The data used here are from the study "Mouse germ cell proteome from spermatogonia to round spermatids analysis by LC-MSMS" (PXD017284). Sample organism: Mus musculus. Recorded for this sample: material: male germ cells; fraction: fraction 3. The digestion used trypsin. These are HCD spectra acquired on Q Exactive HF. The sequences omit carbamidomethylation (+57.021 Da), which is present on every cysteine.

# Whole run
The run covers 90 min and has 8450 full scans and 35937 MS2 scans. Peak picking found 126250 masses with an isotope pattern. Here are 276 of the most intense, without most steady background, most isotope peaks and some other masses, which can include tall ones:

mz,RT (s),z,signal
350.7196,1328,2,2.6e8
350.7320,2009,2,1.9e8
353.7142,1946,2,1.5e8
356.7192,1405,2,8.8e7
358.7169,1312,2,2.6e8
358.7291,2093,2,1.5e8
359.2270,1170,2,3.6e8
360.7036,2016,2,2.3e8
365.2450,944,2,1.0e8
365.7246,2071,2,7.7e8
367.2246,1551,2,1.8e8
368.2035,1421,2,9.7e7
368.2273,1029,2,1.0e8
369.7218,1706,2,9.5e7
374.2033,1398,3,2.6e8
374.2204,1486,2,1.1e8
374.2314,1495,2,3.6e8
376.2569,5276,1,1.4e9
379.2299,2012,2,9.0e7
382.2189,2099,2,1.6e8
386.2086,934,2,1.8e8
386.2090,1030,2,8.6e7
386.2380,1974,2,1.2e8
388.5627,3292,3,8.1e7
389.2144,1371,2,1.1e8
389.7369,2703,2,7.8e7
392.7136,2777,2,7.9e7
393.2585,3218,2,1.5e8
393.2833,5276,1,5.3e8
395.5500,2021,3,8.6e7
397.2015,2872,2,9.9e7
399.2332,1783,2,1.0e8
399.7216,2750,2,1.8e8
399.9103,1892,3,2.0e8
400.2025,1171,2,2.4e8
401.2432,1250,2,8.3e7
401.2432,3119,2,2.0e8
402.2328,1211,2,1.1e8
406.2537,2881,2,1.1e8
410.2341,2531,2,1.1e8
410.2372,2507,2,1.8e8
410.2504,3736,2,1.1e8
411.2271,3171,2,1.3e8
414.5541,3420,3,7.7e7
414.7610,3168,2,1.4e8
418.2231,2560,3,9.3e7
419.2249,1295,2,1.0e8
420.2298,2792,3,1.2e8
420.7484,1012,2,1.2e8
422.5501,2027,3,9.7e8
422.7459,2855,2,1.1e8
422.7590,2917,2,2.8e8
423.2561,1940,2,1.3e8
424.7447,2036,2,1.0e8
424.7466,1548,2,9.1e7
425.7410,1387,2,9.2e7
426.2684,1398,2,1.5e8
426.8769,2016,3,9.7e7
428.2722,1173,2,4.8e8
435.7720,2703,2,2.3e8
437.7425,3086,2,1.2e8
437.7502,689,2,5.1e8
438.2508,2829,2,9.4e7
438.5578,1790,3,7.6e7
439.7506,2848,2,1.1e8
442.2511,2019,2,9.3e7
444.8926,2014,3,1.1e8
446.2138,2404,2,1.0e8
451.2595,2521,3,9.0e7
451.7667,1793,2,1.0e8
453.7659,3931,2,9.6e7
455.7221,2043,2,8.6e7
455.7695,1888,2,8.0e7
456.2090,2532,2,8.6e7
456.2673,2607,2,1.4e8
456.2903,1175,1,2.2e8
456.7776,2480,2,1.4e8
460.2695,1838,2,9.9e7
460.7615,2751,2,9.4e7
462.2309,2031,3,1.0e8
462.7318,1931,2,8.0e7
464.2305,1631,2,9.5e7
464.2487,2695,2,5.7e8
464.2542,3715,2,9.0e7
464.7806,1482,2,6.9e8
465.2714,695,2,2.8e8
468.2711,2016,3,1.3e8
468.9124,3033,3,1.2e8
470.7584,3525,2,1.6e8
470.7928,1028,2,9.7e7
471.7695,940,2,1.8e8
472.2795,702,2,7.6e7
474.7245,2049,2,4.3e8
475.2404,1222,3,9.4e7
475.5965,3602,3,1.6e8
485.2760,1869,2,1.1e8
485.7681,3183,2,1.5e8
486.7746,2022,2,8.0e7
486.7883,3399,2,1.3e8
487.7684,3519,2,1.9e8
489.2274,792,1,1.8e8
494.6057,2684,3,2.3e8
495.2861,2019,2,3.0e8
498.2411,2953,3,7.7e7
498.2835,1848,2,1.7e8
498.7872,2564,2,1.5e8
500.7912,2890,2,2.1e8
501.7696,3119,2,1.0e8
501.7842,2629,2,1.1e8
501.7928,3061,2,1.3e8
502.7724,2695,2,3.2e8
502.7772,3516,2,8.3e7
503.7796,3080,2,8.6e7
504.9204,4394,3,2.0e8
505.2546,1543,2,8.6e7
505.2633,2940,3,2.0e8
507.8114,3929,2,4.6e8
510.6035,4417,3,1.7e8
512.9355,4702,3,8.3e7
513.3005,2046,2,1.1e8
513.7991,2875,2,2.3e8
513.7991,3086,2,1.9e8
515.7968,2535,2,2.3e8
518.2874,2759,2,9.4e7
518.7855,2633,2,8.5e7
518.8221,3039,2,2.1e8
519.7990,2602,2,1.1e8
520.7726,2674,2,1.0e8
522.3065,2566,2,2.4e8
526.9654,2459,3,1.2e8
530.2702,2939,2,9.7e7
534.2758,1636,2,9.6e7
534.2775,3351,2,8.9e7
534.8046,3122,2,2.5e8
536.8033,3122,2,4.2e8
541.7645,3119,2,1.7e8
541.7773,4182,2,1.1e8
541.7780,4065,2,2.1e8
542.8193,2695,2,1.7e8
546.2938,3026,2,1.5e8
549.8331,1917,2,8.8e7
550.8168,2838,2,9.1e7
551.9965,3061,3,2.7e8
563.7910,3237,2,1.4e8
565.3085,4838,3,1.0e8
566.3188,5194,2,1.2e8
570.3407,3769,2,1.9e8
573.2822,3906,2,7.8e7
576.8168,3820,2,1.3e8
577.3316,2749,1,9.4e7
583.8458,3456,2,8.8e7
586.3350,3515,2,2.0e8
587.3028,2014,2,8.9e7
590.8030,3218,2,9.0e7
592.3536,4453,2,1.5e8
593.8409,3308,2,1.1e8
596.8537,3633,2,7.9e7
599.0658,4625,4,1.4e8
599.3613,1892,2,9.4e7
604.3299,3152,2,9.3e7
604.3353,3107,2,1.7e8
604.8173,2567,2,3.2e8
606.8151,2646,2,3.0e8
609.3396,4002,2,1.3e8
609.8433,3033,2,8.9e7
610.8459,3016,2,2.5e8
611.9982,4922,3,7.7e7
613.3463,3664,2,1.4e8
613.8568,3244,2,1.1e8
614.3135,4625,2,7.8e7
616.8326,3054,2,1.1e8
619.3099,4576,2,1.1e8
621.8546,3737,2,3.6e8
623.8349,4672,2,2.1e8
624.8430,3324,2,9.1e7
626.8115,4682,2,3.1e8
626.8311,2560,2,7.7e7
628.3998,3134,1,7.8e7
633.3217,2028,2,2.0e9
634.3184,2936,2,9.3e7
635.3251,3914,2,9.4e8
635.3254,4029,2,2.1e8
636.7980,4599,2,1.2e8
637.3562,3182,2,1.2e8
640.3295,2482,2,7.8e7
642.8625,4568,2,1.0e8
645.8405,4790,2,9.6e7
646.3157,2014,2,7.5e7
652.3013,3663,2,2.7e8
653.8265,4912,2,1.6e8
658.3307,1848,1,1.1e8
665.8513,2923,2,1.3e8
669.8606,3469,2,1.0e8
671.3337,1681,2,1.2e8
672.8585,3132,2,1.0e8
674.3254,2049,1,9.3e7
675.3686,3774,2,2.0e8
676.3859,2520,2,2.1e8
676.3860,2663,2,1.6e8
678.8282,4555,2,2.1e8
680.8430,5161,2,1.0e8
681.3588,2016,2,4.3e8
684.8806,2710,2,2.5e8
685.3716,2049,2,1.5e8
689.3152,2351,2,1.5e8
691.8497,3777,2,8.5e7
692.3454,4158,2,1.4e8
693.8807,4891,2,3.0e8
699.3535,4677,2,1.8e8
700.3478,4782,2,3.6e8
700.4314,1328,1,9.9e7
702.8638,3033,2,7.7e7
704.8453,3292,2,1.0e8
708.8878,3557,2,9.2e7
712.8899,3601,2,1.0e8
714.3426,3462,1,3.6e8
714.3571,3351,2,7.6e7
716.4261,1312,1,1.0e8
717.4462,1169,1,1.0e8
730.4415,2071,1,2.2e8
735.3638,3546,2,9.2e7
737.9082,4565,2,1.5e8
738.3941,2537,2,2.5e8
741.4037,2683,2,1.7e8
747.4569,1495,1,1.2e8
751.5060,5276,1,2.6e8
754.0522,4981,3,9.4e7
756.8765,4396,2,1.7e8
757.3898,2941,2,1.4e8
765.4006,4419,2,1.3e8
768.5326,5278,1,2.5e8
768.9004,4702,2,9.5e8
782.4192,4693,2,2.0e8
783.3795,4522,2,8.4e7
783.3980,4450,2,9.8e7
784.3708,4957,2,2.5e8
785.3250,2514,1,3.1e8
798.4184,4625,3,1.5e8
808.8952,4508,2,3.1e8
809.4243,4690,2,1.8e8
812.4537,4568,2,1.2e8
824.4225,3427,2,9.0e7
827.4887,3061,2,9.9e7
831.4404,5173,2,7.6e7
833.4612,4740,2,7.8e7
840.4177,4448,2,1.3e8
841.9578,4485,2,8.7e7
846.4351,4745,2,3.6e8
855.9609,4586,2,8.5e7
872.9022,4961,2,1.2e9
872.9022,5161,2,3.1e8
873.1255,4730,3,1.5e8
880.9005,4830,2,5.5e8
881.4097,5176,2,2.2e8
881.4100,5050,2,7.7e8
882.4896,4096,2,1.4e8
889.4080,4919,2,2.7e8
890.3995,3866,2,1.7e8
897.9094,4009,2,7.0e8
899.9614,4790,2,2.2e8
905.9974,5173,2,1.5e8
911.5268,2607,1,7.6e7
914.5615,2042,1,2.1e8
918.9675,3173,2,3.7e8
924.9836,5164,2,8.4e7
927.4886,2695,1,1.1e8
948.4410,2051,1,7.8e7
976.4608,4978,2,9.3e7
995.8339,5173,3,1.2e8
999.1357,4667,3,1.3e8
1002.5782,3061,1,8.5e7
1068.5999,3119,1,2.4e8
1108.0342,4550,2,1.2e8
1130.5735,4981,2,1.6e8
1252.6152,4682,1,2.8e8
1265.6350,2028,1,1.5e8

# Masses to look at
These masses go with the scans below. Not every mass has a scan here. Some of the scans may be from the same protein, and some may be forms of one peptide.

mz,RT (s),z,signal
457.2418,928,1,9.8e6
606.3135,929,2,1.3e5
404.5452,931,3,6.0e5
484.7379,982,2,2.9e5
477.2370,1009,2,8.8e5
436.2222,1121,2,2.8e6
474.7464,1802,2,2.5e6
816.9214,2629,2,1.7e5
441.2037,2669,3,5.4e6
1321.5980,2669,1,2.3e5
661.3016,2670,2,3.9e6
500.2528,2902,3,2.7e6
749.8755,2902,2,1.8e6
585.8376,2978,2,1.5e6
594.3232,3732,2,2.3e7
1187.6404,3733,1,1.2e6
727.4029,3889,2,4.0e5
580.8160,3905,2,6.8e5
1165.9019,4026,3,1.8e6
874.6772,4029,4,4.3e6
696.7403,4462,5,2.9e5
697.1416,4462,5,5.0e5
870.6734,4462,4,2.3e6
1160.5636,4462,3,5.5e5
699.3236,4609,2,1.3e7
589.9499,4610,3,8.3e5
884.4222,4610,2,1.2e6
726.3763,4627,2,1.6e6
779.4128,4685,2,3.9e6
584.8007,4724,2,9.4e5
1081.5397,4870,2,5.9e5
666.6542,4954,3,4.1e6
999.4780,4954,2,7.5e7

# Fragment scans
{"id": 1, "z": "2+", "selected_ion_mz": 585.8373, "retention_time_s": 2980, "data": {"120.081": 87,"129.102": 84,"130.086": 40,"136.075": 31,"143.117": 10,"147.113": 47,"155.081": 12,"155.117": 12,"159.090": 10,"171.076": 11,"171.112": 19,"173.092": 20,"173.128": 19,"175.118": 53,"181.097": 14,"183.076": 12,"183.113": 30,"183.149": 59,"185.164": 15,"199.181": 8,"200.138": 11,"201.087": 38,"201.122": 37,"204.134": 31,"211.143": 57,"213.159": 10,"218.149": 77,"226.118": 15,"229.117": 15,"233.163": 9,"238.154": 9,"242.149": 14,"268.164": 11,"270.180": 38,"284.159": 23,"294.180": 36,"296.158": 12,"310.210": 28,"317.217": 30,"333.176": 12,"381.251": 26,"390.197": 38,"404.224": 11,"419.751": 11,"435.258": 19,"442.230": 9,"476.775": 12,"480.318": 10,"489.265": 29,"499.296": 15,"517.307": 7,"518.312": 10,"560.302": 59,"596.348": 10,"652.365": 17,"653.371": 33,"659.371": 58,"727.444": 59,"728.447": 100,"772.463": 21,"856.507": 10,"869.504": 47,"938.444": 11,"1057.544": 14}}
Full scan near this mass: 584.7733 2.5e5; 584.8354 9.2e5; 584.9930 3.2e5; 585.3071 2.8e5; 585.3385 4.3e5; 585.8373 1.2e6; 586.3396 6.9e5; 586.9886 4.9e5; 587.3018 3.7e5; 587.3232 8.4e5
Candidate: LSTPLVAVGN[Deamidated]AK (very high, 99%)
Protein: CLIP-associating protein 2 (Clasp2, Q8BRT1)
Matched peaks: 147.11 y1; 218.15 y2; 333.18 y3; 390.20 y4; 489.27 y5; 560.30 y6; 659.37 y7; 869.50 y9; 435.26 y9++; 201.12 b2; 129.10 y1-H2O; 130.09 y1-NH3; 200.14 y2-H2O; 476.78 y10-H2O++; 183.11 b2-H2O; 284.16 b3-H2O; 173.13 a2; 270.18 internal VAV; 310.21 internal PLV; 381.25 internal PLVA; 480.32 internal PLVAV

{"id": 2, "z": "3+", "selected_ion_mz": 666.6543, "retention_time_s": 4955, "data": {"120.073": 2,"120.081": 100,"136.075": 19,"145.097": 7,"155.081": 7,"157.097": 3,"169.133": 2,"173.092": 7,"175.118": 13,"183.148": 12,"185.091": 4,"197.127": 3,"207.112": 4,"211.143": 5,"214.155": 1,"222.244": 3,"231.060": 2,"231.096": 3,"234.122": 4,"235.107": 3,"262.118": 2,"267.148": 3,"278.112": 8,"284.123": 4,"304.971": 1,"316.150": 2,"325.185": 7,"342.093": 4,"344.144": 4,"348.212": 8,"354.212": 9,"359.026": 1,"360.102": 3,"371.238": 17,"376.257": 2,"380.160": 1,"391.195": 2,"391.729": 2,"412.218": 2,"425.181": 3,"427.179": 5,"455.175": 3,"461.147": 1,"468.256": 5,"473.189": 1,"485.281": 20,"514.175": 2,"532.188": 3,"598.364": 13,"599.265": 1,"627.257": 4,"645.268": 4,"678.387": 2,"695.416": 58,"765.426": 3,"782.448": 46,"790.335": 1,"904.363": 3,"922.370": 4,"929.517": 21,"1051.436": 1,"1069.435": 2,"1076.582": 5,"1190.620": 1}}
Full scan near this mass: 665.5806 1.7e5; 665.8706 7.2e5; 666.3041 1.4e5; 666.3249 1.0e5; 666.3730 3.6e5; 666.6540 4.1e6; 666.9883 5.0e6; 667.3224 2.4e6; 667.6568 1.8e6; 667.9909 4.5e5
Candidate: ATEN[Deamidated]DIYNFFSPLNPVR (very high, 98%)
Protein: Heterogeneous nuclear ribonucleoprotein H (Hnrnph1, O35737) (or a close relative)
Matched peaks: 175.12 y1; 371.24 y3; 485.28 y4; 598.36 y5; 695.42 y6; 348.21 y6++; 782.45 y7; 391.73 y7++; 929.52 y8; 1076.58 y9; 1190.62 y10; 173.09 b2; 532.19 b5; 645.27 b6; 922.37 b8; 1069.44 b9; 354.21 y3-NH3; 468.26 y4-NH3; 678.39 y6-NH3; 765.43 y7-NH3; 155.08 b2-H2O; 284.12 b3-H2O; 514.18 b5-H2O; 627.26 b6-H2O; 904.36 b8-H2O; 1051.44 b9-H2O; 145.10 a2; 157.10 internal SP-CO; 169.13 internal PV-CO; 183.15 internal PL-CO; 185.09 internal SP; 197.13 internal PV; 207.11 internal FS-CO; 211.14 internal PL; 231.06 internal N[Deamidated]D; 231.10 internal TE; 234.12 internal NF-CO; 235.11 internal FS; 262.12 internal NF; 278.11 internal YN; 325.19 internal PLN; 342.09 internal EN[Deamidated]D-H2O; 344.14 internal N[Deamidated]DI; 360.10 internal EN[Deamidated]D; 391.20 internal IYN; 412.22 internal SPLN; 425.18 internal YNF; 461.15 internal TEN[Deamidated]D; 473.19 internal EN[Deamidated]DI; 120.08 imm F; 136.08 imm Y

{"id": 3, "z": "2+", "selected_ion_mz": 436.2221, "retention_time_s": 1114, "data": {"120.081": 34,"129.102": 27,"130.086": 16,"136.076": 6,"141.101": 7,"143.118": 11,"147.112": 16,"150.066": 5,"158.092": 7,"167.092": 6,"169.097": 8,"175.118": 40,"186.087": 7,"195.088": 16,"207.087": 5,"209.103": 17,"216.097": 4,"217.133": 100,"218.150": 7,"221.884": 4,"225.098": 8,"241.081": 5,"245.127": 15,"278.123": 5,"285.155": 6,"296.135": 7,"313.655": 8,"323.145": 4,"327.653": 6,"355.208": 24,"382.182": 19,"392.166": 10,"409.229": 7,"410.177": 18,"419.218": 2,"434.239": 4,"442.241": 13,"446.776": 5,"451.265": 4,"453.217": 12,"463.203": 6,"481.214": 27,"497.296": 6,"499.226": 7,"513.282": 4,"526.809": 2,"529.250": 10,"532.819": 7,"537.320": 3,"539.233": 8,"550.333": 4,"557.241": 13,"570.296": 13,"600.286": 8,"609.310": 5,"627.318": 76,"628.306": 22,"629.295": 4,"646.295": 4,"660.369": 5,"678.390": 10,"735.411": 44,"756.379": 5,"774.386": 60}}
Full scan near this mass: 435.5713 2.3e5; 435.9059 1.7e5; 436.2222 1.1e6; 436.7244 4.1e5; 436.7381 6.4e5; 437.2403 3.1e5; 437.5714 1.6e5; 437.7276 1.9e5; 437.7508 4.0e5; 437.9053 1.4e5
Candidate: HGQSFAPK (high, 90%); HGQSFPAK (very low, 5%)
These differ by one swap of neighbours.
Protein: Cilia- and flagella-associated protein 97 (Cfap97, Q6ZPR1)
Matched peaks (top candidate): 147.11 y1; 195.09 b2; 323.15 b3; 410.18 b4; 557.24 b5; 129.10 y1-H2O; 130.09 y1-NH3; 392.17 b4-H2O; 539.23 b5-H2O; 167.09 a2; 382.18 a4; 529.25 a5; 120.08 imm F
Looks chimeric with: HGQVYLR [z=2] - 175.12 y1; 451.27 y3; 550.33 y4; 678.39 y5; 735.41 y6

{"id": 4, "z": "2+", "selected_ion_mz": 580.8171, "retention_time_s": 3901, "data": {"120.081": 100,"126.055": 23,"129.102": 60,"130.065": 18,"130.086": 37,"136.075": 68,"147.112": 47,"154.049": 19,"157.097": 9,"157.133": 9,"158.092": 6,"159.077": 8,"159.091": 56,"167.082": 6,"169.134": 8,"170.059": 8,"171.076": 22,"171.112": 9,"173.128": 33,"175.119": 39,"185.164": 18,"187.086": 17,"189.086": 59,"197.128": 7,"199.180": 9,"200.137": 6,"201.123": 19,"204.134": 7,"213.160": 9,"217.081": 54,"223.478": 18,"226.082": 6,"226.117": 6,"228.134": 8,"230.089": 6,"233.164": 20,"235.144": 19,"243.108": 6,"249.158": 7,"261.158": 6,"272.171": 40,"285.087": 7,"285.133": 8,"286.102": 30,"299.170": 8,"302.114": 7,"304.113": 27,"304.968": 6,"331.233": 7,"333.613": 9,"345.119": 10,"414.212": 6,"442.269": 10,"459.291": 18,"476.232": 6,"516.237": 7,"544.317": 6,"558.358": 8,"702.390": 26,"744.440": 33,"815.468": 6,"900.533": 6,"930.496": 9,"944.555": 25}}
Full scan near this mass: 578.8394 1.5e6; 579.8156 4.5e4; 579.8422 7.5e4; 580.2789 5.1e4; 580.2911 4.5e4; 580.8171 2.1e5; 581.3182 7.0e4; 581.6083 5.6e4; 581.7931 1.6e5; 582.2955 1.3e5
Candidate: SESIWVQALK (very high, 99%)
Protein: Neurobeachin (Nbea, Q9EPN1)
Matched peaks: 147.11 y1; 331.23 y3; 459.29 y4; 558.36 y5; 744.44 y6; 944.56 y8; 217.08 b2; 304.11 b3; 129.10 y1-H2O; 130.09 y1-NH3; 442.27 y4-NH3; 286.10 b3-H2O; 189.09 a2; 299.17 internal VQA; 414.21 internal WVQ; 159.09 imm W

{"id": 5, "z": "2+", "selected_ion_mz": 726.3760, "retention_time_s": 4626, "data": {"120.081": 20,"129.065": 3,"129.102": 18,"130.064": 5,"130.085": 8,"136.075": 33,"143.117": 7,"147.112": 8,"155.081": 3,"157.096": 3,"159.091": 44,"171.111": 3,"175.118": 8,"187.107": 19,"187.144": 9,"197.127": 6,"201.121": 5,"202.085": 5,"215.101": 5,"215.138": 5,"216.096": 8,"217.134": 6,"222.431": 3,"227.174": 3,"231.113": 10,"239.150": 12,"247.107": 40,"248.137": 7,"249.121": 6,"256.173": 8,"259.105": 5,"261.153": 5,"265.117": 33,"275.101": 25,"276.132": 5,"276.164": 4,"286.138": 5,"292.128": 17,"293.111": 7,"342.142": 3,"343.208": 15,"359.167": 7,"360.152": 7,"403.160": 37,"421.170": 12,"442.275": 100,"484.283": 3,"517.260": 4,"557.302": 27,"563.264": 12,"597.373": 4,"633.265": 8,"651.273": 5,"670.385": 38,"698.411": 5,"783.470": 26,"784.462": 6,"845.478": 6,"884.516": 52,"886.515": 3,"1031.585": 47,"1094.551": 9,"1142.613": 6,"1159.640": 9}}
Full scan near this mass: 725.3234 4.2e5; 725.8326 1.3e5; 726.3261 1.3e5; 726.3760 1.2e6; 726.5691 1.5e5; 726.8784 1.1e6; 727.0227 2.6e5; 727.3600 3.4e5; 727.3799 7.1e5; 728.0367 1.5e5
Candidate: EYQFTILDVRPA (very high, 99%)
Protein: Holocytochrome c-type synthase (Hccs, P53702)
Matched peaks: 187.11 y2; 343.21 y3; 442.28 y4; 557.30 y5; 670.39 y6; 783.47 y7; 884.52 y8; 1031.59 y9; 1159.64 y10; 293.11 b2; 421.17 b3; 1142.61 y10-NH3; 275.10 b2-H2O; 403.16 b3-H2O; 651.27 b5-H2O; 265.12 a2; 187.14 internal TI-CO; 197.13 internal TI-H2O; 215.10 internal DV; 215.14 internal TI; 227.17 internal IL; 231.11 internal FT-H2O; 248.14 internal QF-CO; 249.12 internal FT; 276.13 internal QF; 292.13 internal YQ; 484.28 internal LDVR; 120.08 imm F; 136.08 imm Y

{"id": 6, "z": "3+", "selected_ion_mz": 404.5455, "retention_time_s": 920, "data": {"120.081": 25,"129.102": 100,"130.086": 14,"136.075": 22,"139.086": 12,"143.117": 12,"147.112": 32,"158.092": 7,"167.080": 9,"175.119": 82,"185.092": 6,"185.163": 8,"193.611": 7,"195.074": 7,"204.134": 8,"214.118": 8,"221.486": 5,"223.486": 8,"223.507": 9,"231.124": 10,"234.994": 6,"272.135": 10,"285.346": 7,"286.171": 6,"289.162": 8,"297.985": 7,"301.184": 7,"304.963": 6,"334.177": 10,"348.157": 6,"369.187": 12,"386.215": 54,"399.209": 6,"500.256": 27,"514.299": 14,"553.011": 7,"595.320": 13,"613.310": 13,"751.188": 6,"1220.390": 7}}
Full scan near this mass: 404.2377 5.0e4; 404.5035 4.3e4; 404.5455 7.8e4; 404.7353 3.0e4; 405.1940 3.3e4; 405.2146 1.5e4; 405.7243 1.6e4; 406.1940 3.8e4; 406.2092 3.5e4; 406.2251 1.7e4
Candidate: KHFEAVNPNR (very high, 99%)
Protein: Centrosomal protein 192 (Cep192, E9Q4Y4)
Matched peaks: 175.12 y1; 289.16 y2; 386.22 y3; 193.61 y3++; 500.26 y4; 613.31 b5; 158.09 y1-NH3; 272.14 y2-NH3; 369.19 y3-NH3; 348.16 internal FEA; 120.08 imm F

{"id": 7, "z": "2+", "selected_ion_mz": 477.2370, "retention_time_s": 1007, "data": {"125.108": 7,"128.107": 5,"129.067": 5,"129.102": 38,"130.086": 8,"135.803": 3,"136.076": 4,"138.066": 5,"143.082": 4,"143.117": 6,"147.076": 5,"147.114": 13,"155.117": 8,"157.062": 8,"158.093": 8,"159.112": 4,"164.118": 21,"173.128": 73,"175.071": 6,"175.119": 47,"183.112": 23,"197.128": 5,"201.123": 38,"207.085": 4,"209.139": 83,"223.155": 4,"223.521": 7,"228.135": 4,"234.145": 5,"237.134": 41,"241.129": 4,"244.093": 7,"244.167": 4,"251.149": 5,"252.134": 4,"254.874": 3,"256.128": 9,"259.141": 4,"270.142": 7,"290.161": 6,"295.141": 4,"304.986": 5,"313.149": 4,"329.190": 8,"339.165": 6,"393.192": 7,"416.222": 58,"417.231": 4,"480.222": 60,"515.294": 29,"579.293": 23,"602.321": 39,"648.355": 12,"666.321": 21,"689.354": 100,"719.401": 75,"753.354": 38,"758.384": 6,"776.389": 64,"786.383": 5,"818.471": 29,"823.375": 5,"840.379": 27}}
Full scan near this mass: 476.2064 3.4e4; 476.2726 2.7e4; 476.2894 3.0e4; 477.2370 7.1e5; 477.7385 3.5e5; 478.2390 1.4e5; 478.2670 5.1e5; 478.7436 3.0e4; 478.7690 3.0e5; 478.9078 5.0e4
Candidate: LSSSVSAM[Oxidation]R (very high, 99%)
Protein: CLIP-associating protein 2 (Clasp2, Q8BRT1)
Matched peaks: 175.12 y1; 393.19 y3; 480.22 y4; 579.29 y5; 666.32 y6; 753.35 y7; 840.38 y8; 201.12 b2; 158.09 y1-NH3; 329.19 y3-CH4SO; 416.22 y4-CH4SO; 515.29 y5-CH4SO; 602.32 y6-CH4SO; 689.35 y7-CH4SO; 776.39 y8-CH4SO; 183.11 b2-H2O; 270.14 b3-H2O; 173.13 a2

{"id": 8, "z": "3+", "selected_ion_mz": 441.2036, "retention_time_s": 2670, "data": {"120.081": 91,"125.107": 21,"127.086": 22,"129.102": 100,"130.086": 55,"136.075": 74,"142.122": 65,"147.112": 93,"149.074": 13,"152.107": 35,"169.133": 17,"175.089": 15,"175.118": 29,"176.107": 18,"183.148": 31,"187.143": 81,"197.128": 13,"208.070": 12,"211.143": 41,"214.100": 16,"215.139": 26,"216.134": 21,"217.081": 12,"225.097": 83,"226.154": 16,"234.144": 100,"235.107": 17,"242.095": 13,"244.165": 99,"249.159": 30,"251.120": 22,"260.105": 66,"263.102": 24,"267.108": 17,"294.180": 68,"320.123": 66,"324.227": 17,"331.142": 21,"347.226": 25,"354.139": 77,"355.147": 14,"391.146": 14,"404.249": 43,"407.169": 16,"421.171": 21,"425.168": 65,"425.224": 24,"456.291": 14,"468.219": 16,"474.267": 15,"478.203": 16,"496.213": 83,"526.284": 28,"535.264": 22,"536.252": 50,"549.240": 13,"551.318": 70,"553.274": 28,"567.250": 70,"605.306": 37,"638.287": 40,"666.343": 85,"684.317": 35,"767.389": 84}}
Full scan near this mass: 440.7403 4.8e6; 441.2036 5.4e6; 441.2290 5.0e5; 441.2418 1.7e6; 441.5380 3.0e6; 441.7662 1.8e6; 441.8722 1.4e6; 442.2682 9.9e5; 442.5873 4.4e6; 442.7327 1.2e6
Candidate: SHEAAAAMQMFK (very high, 99%)
Protein: Synaptonemal complex central element protein 1 (Syce1, Q9D495)
Matched peaks: 147.11 y1; 294.18 y2; 425.22 y3; 553.27 y4; 684.32 y5; 225.10 b2; 354.14 b3; 496.21 b5; 567.25 b6; 638.29 b7; 129.10 y1-H2O; 130.09 y1-NH3; 535.26 y4-H2O; 536.25 y4-NH3; 407.17 b4-H2O; 478.20 b5-H2O; 549.24 b6-H2O; 468.22 a5; 331.14 internal AMQ; 391.15 internal MQM; 120.08 imm F
Looks chimeric with: LTDFGLSK [z=2] - 215.14 b2; 234.14 y2; 347.23 y3; 404.25 y4; 551.32 y5; 666.34 y6; 767.39 y7

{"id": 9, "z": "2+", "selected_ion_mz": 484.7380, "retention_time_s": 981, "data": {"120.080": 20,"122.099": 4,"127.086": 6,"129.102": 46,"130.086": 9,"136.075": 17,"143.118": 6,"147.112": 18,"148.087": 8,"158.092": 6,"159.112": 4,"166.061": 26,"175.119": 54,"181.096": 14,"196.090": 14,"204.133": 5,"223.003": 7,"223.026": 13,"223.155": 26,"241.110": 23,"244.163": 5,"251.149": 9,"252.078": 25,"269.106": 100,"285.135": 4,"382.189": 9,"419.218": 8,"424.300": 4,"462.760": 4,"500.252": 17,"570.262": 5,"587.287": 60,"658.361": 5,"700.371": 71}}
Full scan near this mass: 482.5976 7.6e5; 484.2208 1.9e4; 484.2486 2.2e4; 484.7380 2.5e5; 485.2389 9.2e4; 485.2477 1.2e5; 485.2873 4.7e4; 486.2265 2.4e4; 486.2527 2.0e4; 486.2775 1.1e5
Candidate: MHISPNNR (very high, 99%)
Protein: LIM domain kinase 2 (Limk2, O54785)
Matched peaks: 175.12 y1; 500.25 y4; 587.29 y5; 700.37 y6; 419.22 y7++; 269.11 b2; 382.19 b3; 158.09 y1-NH3; 570.26 y5-NH3; 241.11 a2; 223.16 internal HI-CO; 251.15 internal HI

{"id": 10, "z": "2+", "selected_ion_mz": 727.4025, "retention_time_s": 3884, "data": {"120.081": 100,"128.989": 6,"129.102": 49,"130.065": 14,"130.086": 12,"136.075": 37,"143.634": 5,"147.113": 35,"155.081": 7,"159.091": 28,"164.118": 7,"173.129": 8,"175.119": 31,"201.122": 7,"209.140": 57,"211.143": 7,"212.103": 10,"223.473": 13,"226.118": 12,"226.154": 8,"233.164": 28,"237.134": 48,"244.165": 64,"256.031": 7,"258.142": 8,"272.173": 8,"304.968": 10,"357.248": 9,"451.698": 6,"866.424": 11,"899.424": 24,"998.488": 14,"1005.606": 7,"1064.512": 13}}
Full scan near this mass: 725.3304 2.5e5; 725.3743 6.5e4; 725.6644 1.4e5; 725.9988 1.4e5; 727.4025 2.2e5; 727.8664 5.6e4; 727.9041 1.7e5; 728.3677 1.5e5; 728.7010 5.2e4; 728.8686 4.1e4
Candidate: HVTFEDGLVVLPK (very high, 99%)
Protein: Centrosomal protein 192 (Cep192, E9Q4Y4)
Matched peaks: 147.11 y1; 244.17 y2; 357.25 y3; 237.13 b2; 899.42 b8; 998.49 b9; 129.10 y1-H2O; 130.09 y1-NH3; 226.15 y2-H2O; 209.14 a2; 173.13 internal VT-CO; 201.12 internal VT; 211.14 internal LP; 120.08 imm F

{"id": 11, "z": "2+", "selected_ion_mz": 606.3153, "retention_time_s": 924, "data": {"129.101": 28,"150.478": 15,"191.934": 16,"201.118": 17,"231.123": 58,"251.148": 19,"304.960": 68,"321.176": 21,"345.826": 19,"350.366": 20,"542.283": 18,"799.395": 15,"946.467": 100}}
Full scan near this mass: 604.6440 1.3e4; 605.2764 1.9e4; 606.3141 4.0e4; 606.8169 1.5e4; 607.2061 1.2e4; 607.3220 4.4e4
Candidate: KHFEAVNPNR (high, 90%)
Protein: Centrosomal protein 192 (Cep192, E9Q4Y4)
Matched peaks: 799.40 y7; 946.47 y8; 542.28 b4

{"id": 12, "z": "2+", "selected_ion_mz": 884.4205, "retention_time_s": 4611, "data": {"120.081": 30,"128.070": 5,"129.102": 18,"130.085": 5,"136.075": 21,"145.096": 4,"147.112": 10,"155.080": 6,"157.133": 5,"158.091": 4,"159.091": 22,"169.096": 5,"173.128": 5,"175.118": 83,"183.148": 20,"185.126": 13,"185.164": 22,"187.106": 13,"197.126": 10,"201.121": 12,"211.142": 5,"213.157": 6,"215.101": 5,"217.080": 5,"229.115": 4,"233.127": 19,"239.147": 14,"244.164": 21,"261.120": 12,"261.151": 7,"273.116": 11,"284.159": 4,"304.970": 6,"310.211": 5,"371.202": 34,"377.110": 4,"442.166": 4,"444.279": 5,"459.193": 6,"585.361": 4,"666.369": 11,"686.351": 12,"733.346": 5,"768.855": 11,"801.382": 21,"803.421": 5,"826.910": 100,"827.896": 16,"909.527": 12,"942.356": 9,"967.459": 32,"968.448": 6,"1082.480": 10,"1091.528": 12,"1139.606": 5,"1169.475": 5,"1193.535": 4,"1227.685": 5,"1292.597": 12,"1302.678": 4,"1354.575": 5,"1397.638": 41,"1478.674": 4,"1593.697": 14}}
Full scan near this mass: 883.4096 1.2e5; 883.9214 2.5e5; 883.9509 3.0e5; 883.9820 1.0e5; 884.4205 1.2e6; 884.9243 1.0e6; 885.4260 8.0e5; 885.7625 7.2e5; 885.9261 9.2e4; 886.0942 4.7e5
Candidate: DVRPAFDSFSAVWDR (very high, 99%)
Protein: Holocytochrome c-type synthase (Hccs, P53702)
Matched peaks: 175.12 y1; 733.35 y6; 967.46 y8; 1082.48 y9; 1397.64 y12; 826.91 y14++; 215.10 b2; 371.20 b3; 686.35 b6; 801.38 b7; 1193.54 b11; 1292.60 b12; 1478.67 b13; 1593.70 b14; 158.09 y1-NH3; 273.12 y2-NH3; 459.19 y3-NH3; 768.86 y13-NH3++; 187.11 a2; 169.10 internal PA; 120.08 imm F; 159.09 imm W

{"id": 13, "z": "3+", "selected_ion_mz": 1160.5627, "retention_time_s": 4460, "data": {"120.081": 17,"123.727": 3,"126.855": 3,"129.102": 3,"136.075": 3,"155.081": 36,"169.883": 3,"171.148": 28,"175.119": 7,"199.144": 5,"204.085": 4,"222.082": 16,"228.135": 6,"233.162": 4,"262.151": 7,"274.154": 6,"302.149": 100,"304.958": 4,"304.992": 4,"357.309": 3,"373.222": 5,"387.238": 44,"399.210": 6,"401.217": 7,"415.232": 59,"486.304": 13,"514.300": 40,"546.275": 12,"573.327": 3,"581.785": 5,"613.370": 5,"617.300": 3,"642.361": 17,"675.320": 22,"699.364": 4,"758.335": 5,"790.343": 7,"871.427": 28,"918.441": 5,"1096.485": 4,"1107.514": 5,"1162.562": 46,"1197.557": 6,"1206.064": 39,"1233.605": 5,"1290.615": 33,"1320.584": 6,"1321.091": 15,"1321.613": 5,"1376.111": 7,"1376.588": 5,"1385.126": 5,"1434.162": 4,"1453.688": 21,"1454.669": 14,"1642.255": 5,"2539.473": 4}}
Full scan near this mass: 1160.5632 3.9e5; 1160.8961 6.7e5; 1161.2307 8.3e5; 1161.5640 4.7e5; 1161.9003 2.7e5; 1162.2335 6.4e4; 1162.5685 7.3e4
Candidate: VVPGFIVQGGDPTGTGTGGESIYGAPFKDEFHSR (high, 90%)
Protein: Spliceosome-associated protein CWC27 homolog (Cwc27, Q3TKY6)
Matched peaks: 175.12 y1; 262.15 y2; 399.21 y3; 546.28 y4; 675.32 y5; 790.34 y6; 918.44 y7; 1162.56 y9; 581.79 y9++; 1233.61 y10; 617.30 y10++; 1290.62 y11; 1453.69 y12; 1206.06 y23++; 1320.58 y26++; 1434.16 y28++; 199.14 b2; 613.37 b6; 1197.56 y23-NH3++; 1376.11 y27-NH3++; 171.15 a2; 302.15 internal PGF; 373.22 internal PFK; 401.22 internal VPGF; 415.23 internal PGFI; 514.30 internal PGFIV; 642.36 internal PGFIVQ; 120.08 imm F; 136.08 imm Y; 1321.09 y26++ isotope

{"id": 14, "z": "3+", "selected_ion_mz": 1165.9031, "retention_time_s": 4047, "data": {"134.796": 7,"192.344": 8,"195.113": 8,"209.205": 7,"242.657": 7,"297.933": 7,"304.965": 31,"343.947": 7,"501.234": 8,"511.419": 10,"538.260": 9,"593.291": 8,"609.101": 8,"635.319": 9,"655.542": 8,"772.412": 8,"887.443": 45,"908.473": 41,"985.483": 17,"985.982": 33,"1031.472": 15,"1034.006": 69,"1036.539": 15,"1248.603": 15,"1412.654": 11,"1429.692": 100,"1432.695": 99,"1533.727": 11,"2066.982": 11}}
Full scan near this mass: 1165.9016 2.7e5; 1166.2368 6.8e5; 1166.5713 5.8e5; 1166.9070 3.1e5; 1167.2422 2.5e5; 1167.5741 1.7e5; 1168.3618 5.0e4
Candidate: AKDKESLDPSNLMPPPNQTPSPDQPFTLSTSR (high, 90%)
Protein: Holocytochrome c-type synthase (Hccs, P53702)
Matched peaks: 908.47 y8; 1036.54 y9; 1248.60 y11; 1432.70 y13; 1533.73 y14; 985.48 y18++; 2066.98 y19; 1034.01 y19++; 772.41 b7; 887.44 b8; 593.29 b11++; 1429.69 b13; 1412.65 b13-NH3; 195.11 internal PP; 538.26 internal PPNQT; 985.98 y18++ isotope

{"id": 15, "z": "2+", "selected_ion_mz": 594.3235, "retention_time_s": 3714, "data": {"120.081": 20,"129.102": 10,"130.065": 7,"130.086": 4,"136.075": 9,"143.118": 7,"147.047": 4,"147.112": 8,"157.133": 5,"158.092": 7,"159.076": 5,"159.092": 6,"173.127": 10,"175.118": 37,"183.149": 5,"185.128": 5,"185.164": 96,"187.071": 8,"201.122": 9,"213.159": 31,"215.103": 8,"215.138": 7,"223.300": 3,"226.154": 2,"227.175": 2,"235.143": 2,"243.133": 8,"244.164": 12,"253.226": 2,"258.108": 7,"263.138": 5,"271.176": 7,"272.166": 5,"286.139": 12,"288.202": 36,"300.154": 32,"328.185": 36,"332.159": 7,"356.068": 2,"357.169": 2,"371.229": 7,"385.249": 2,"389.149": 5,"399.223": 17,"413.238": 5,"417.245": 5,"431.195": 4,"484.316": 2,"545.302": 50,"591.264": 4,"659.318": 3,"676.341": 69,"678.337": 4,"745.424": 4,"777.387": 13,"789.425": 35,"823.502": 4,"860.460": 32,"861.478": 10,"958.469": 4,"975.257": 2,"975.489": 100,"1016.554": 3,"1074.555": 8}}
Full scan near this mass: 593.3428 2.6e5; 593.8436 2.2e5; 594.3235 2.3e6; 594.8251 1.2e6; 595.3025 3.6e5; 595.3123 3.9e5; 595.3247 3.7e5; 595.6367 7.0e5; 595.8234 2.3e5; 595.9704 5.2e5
Candidate: LVDALMGAEIR (very high, 99%)
Protein: Protein deacetylase HDAC6 (Hdac6, Q9Z2V5)
Matched peaks: 175.12 y1; 288.20 y2; 417.25 y3; 545.30 y5; 676.34 y6; 789.43 y7; 860.46 y8; 975.49 y9; 1074.56 y10; 213.16 b2; 328.19 b3; 399.22 b4; 158.09 y1-NH3; 271.18 y2-NH3; 659.32 y6-NH3; 958.47 y9-NH3; 185.16 a2; 371.23 a4; 157.13 internal AL-CO; 159.08 internal DA-CO; 185.13 internal AL; 187.07 internal DA; 215.10 internal VD; 215.14 internal EI-CO; 243.13 internal EI; 258.11 internal GAE; 286.14 internal VDA; 300.15 internal DAL; 389.15 internal MGAE; 431.20 internal DALM

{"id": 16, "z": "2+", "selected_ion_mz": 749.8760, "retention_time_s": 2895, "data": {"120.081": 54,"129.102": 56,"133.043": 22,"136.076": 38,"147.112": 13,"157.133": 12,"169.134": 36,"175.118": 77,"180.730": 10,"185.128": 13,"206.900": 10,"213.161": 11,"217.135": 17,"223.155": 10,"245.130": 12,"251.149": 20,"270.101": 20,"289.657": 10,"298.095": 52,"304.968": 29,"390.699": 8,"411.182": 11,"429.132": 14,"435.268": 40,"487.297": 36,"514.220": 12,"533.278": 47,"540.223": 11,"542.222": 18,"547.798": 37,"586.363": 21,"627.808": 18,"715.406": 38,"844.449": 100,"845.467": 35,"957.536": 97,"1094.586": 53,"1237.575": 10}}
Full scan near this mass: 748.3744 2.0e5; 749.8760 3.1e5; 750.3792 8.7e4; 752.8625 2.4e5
Candidate: IMCHLEEVGLAAR (very high, 99%)
Protein: Protein deacetylase HDAC6 (Hdac6, Q9Z2V5)
Matched peaks: 175.12 y1; 487.30 y5; 586.36 y6; 715.41 y7; 844.45 y8; 957.54 y9; 1094.59 y10; 547.80 y10++; 627.81 y11++; 245.13 b2; 542.22 b4; 217.14 a2; 157.13 internal LA-CO; 185.13 internal LA; 223.16 internal HL-CO; 251.15 internal HL; 270.10 internal CH-CO; 298.10 internal CH; 429.13 internal MCH; 540.22 internal CHLE; 133.04 imm C(cam)

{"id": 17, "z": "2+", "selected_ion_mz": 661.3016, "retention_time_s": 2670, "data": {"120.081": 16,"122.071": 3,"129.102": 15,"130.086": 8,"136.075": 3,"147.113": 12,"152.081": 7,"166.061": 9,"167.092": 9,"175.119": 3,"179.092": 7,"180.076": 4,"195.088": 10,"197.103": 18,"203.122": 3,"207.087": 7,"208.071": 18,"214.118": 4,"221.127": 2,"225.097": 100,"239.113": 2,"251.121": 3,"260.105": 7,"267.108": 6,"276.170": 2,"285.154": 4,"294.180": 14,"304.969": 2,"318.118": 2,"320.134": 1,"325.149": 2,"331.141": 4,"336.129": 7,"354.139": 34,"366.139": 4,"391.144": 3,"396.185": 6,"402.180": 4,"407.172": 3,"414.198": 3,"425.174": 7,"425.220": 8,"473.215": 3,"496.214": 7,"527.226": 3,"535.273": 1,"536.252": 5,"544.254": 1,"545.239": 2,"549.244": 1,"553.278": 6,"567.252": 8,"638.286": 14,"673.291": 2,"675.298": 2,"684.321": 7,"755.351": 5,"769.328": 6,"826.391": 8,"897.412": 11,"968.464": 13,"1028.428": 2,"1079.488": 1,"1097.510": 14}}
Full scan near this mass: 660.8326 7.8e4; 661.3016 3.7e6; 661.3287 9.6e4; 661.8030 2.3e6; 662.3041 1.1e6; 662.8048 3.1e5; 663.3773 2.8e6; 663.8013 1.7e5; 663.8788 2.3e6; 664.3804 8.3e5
Same neutral mass as scan 8, at another charge and at about the same time. The peaks in common include scan 8's b5, b6, b7, y1, y2, y3, y4 and y5.
Candidate: SHEAAAAMQMFK (very high, 99%)
Protein: Synaptonemal complex central element protein 1 (Syce1, Q9D495)
Matched peaks: 147.11 y1; 294.18 y2; 425.22 y3; 553.28 y4; 684.32 y5; 755.35 y6; 826.39 y7; 968.46 y9; 1097.51 y10; 225.10 b2; 354.14 b3; 425.17 b4; 496.21 b5; 567.25 b6; 638.29 b7; 769.33 b8; 1028.43 b10; 129.10 y1-H2O; 130.09 y1-NH3; 276.17 y2-H2O; 536.25 y4-NH3; 1079.49 y10-H2O; 207.09 b2-H2O; 336.13 b3-H2O; 549.24 b6-H2O; 197.10 a2; 214.12 internal AAA; 239.11 internal HE-CO; 260.11 internal MQ; 267.11 internal HE; 285.15 internal AAAA; 331.14 internal AMQ; 391.14 internal MQM; 402.18 internal AAMQ; 407.17 internal QMF; 120.08 imm F

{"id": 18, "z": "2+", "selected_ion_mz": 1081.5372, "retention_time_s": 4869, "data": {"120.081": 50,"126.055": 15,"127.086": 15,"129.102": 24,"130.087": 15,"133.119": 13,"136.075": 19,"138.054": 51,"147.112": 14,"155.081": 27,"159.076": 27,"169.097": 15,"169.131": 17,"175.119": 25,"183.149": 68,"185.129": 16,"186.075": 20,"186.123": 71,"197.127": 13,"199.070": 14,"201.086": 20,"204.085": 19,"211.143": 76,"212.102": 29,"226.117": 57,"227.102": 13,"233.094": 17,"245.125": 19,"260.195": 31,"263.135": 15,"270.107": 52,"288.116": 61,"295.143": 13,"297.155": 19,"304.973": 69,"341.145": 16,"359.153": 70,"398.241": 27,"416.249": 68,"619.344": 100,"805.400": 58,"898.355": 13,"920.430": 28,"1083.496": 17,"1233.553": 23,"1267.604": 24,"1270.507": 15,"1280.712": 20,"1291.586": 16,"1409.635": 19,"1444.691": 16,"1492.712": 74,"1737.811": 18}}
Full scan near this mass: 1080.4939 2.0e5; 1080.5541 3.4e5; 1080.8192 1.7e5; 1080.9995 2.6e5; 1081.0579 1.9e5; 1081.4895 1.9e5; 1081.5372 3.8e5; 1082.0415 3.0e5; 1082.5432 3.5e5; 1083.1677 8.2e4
Candidate: MTGLGPLPQALYN[Deamidated]GEPFDLK (high, 90%)
Protein: UDP-glucose:glycoprotein glucosyltransferase 1 (Uggt2, E9Q4X2)
Matched peaks: 147.11 y1; 260.20 y2; 619.34 y5; 805.40 y7; 920.43 y8; 1083.50 y9; 1267.60 y11; 1492.71 y13; 233.09 b2; 129.10 y1-H2O; 130.09 y1-NH3; 297.16 internal PQA; 120.08 imm F; 136.08 imm Y

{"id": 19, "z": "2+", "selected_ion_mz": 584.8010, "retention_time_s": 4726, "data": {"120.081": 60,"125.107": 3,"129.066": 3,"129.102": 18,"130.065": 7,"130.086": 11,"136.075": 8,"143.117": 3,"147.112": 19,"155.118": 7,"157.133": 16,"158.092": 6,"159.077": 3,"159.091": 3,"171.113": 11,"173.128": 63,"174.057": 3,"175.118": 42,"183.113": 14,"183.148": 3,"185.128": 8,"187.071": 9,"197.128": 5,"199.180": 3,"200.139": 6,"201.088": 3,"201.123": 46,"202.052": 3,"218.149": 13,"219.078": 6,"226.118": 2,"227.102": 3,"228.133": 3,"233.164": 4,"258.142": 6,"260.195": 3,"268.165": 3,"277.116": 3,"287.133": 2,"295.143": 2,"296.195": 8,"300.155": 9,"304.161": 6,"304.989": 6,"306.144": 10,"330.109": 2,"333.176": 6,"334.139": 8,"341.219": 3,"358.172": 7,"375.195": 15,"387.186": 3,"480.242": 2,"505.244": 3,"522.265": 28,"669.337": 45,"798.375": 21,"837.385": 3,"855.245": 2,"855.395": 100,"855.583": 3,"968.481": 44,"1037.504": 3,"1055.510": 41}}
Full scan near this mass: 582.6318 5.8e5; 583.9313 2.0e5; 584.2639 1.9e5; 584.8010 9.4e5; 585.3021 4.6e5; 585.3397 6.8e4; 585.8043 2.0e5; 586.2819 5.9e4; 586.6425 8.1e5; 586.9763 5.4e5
Candidate: LSLGEFFAER (very high, 99%)
Protein: Centrosomal protein 192 (Cep192, E9Q4Y4)
Matched peaks: 175.12 y1; 304.16 y2; 375.20 y3; 522.27 y4; 669.34 y5; 798.38 y6; 855.40 y7; 968.48 y8; 1055.51 y9; 201.12 b2; 158.09 y1-NH3; 287.13 y2-NH3; 358.17 y3-NH3; 505.24 y4-NH3; 837.39 y7-H2O; 1037.50 y9-H2O; 183.11 b2-H2O; 296.20 b3-H2O; 173.13 a2; 143.12 internal LG-CO; 159.08 internal GE-CO; 171.11 internal LG; 187.07 internal GE; 201.09 internal AE; 258.14 internal SLG; 277.12 internal EF; 295.14 internal FF; 300.16 internal LGE; 334.14 internal GEF; 387.19 internal SLGE; 120.08 imm F

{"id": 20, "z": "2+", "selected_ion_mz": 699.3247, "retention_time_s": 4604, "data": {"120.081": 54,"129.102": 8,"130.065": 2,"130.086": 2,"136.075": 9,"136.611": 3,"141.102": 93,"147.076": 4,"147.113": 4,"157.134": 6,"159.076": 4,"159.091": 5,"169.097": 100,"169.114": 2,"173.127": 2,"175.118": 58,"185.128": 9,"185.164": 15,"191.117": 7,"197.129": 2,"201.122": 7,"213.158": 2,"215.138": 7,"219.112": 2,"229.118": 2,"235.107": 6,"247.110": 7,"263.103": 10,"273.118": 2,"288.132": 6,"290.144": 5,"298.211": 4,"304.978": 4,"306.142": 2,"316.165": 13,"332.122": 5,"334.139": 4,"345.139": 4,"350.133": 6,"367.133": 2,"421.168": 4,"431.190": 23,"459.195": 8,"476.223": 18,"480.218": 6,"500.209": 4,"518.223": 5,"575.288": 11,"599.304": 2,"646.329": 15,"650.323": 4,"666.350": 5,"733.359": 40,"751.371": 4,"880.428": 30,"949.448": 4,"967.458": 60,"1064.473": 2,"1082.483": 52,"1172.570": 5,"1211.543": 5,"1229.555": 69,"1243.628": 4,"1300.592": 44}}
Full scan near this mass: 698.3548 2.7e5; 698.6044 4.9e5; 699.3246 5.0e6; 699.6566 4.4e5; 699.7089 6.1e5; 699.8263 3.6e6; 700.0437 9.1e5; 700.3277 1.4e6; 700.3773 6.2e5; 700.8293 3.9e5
Against scan 12, the neutral mass is about 370.19 Da lighter. Recurring here: that scan's y1, y6, y8 and y9. Shifted by that mass: that scan's b6 to 316.17 (b3 here), b7 to 431.19 (b4 here).
Candidate: PAFDSFSAVWDR (very high, 99%)
Protein: Holocytochrome c-type synthase (Hccs, P53702)
Matched peaks: 175.12 y1; 290.14 y2; 476.22 y3; 575.29 y4; 646.33 y5; 733.36 y6; 880.43 y7; 967.46 y8; 1082.48 y9; 1229.56 y10; 1300.59 y11; 169.10 b2; 316.17 b3; 431.19 b4; 518.22 b5; 273.12 y2-NH3; 459.20 y3-NH3; 949.45 y8-H2O; 1064.47 y9-H2O; 1211.54 y10-H2O; 500.21 b5-H2O; 141.10 a2; 159.08 internal SA; 191.12 internal AF-CO; 219.11 internal AF; 235.11 internal SF; 263.10 internal FD; 288.13 internal FSA-H2O; 306.14 internal FSA; 332.12 internal FDS-H2O; 334.14 internal AFD; 350.13 internal FDS; 421.17 internal AFDS; 120.08 imm F; 159.09 imm W

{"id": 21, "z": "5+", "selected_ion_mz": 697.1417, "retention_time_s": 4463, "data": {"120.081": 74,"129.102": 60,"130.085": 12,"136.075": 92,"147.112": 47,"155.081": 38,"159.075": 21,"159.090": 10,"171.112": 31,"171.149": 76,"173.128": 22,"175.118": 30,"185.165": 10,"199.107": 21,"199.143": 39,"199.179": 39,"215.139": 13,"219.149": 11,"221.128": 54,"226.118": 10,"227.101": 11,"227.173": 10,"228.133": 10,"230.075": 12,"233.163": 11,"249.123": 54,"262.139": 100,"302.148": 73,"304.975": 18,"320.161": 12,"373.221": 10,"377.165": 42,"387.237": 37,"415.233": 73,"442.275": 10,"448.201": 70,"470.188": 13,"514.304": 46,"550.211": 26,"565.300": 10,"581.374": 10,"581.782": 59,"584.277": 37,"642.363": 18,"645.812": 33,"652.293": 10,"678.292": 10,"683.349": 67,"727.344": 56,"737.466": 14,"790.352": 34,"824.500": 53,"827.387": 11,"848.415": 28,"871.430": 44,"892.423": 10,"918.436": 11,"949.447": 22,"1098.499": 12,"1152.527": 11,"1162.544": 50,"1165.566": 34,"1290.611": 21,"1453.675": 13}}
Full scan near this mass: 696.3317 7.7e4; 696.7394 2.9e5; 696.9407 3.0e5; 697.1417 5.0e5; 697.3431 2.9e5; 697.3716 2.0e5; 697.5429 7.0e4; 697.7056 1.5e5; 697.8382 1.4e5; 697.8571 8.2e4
Candidate: VVPGFIVQGGDPTGTGTGGESIYGAPFKDEFHSR via the M+2 peak (low, 60%); other (low, 40%)
Protein: Spliceosome-associated protein CWC27 homolog (Cwc27, Q3TKY6), if the peptide is right
Matched peaks: 175.12 y1; 790.35 y6; 918.44 y7; 1162.54 y9; 581.78 y9++; 1290.61 y11; 645.81 y11++; 1453.68 y12; 727.34 y12++; 199.14 b2; 1098.50 y21-NH3++; 171.15 a2; 226.12 internal GAP; 230.08 internal GGD; 302.15 internal PGF; 373.22 internal PFK; 415.23 internal PGFI; 120.08 imm F; 136.08 imm Y

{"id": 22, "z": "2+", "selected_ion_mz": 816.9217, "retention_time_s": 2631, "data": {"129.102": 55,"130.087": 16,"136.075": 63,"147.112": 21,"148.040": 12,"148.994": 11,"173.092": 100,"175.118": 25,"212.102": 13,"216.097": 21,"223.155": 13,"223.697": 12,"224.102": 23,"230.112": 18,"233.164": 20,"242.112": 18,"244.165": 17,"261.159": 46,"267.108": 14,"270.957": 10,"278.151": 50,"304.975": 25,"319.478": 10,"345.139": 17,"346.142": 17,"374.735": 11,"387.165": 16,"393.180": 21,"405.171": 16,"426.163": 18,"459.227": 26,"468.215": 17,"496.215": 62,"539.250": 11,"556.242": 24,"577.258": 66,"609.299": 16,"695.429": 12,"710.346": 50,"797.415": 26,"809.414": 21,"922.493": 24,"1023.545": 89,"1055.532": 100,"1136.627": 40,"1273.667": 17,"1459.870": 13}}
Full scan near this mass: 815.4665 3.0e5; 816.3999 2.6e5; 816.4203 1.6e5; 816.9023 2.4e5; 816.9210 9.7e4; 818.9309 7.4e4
Candidate: TQEHITLVYTPSSR via the M+1 peak (very high, 99%)
Protein: Centrosomal protein 192 (Cep192, E9Q4Y4)
Matched peaks: 175.12 y1; 809.41 y7; 1023.55 y9; 1136.63 y10; 230.11 b2; 496.22 b4; 609.30 b5; 710.35 b6; 922.49 b8; 212.10 b2-H2O; 136.08 imm Y

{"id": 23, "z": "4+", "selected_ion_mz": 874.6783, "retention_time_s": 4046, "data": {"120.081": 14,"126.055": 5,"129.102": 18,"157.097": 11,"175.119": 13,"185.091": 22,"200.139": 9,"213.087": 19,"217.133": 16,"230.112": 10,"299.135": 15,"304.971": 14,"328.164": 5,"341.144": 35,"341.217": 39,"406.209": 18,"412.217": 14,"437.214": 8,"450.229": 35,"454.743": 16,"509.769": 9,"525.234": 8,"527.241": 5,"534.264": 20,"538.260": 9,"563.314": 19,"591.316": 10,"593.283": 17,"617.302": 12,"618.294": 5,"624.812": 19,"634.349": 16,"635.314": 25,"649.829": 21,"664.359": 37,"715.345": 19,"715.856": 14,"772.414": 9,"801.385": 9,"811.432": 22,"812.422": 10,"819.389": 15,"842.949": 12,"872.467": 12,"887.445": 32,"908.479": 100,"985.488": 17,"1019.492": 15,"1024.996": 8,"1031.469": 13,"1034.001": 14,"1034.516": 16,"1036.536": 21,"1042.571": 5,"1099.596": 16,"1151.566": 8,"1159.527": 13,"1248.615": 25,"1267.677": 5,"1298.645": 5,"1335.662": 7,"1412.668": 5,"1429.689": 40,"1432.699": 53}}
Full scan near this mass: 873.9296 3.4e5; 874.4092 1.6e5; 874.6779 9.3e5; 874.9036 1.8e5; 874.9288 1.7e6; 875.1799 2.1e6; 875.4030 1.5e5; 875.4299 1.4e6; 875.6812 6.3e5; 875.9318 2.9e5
The same neutral mass as scan 14, at another charge and at about the same time. The peaks in common include that scan's b11++, b13, y8, y9, y11, y13, y18++ and y19++.
Candidate: AKDKESLDPSNLMPPPNQTPSPDQPFTLSTSR (very high, 99%)
Protein: Holocytochrome c-type synthase (Hccs, P53702)
Matched peaks: 175.12 y1; 450.23 y4; 563.31 y5; 664.36 y6; 811.43 y7; 908.48 y8; 454.74 y8++; 1036.54 y9; 1151.57 y10; 1248.62 y11; 624.81 y11++; 1335.66 y12; 1432.70 y13; 985.49 y18++; 1034.00 y19++; 200.14 b2; 772.41 b7; 887.45 b8; 593.28 b11++; 1298.65 b12; 649.83 b12++; 1429.69 b13; 715.35 b13++; 509.77 y9-H2O++; 1025.00 y19-H2O++; 1412.67 b13-NH3; 157.10 internal PS-CO; 185.09 internal PS; 213.09 internal DP; 230.11 internal QT; 299.14 internal PSN; 341.14 internal PDQ; 406.21 internal PPPN; 412.22 internal PSNL; 437.21 internal PPNQ; 534.26 internal PPPNQ; 538.26 internal PPNQT; 635.31 internal PPPNQT; 120.08 imm F

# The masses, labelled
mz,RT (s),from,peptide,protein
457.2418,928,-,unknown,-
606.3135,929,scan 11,KHFEAVNPNR,Cep192
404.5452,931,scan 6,KHFEAVNPNR,Cep192
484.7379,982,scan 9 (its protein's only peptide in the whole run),MHISPNNR,Limk2 (rests on one peptide)
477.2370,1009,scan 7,LSSSVSAM[Oxidation]R,Clasp2
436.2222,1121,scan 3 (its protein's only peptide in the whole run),HGQSFAPK,Cfap97 (rests on one peptide)
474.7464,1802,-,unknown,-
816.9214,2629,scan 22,TQEHITLVYTPSSR via the M+1 peak,Cep192
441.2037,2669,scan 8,SHEAAAAMQMFK,Syce1
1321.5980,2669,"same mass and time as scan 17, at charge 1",SHEAAAAMQMFK,Syce1
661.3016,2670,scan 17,SHEAAAAMQMFK,Syce1
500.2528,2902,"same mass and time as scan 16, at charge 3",IMCHLEEVGLAAR,Hdac6
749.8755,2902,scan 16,IMCHLEEVGLAAR,Hdac6
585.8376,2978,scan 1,LSTPLVAVGN[Deamidated]AK,Clasp2
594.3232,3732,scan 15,LVDALMGAEIR,Hdac6
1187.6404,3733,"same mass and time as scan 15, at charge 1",LVDALMGAEIR,Hdac6
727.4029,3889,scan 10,HVTFEDGLVVLPK,Cep192
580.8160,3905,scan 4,SESIWVQALK,Nbea
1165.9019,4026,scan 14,AKDKESLDPSNLMPPPNQTPSPDQPFTLSTSR,Hccs
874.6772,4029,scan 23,AKDKESLDPSNLMPPPNQTPSPDQPFTLSTSR,Hccs
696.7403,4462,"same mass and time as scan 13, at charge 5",VVPGFIVQGGDPTGTGTGGESIYGAPFKDEFHSR,Cwc27
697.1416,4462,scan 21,VVPGFIVQGGDPTGTGTGGESIYGAPFKDEFHSR via the M+2 peak (uncertain),"Cwc27, if the peptide is right"
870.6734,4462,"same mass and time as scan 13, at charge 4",VVPGFIVQGGDPTGTGTGGESIYGAPFKDEFHSR,Cwc27
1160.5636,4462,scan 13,VVPGFIVQGGDPTGTGTGGESIYGAPFKDEFHSR,Cwc27
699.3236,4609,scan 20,PAFDSFSAVWDR,Hccs
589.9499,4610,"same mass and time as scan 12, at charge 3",DVRPAFDSFSAVWDR,Hccs
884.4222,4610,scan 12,DVRPAFDSFSAVWDR,Hccs
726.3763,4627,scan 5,EYQFTILDVRPA,Hccs
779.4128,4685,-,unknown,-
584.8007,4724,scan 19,LSLGEFFAER,Cep192
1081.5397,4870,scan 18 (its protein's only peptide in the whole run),MTGLGPLPQALYN[Deamidated]GEPFDLK,Uggt2 (rests on one peptide)
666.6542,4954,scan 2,ATEN[Deamidated]DIYNFFSPLNPVR,Hnrnph1 (or a close relative)
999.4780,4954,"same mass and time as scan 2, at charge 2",ATEN[Deamidated]DIYNFFSPLNPVR,Hnrnph1 (or a close relative)

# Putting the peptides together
- Scans 1 and 7: 2 peptides of CLIP-associating protein 2 (Clasp2, Q8BRT1). These scans cover residues 435-446 and 567-575 of its 1286 residues.
- Scans 5, 12, 14, 20 and 23: 4 peptides of Holocytochrome c-type synthase (Hccs, P53702). These scans cover residues 77-108 and 241-262 of its 272 residues.
- Scans 6, 10, 11, 19 and 22: 4 peptides of Centrosomal protein 192 (Cep192, E9Q4Y4). These scans cover residues 173-182, 574-583, 943-955 and 1932-1945 of its 2514 residues.
- Scans 15 and 16: 2 peptides of Protein deacetylase HDAC6 (Hdac6, Q9Z2V5). These scans cover residues 193-203 and 509-521 of its 1149 residues.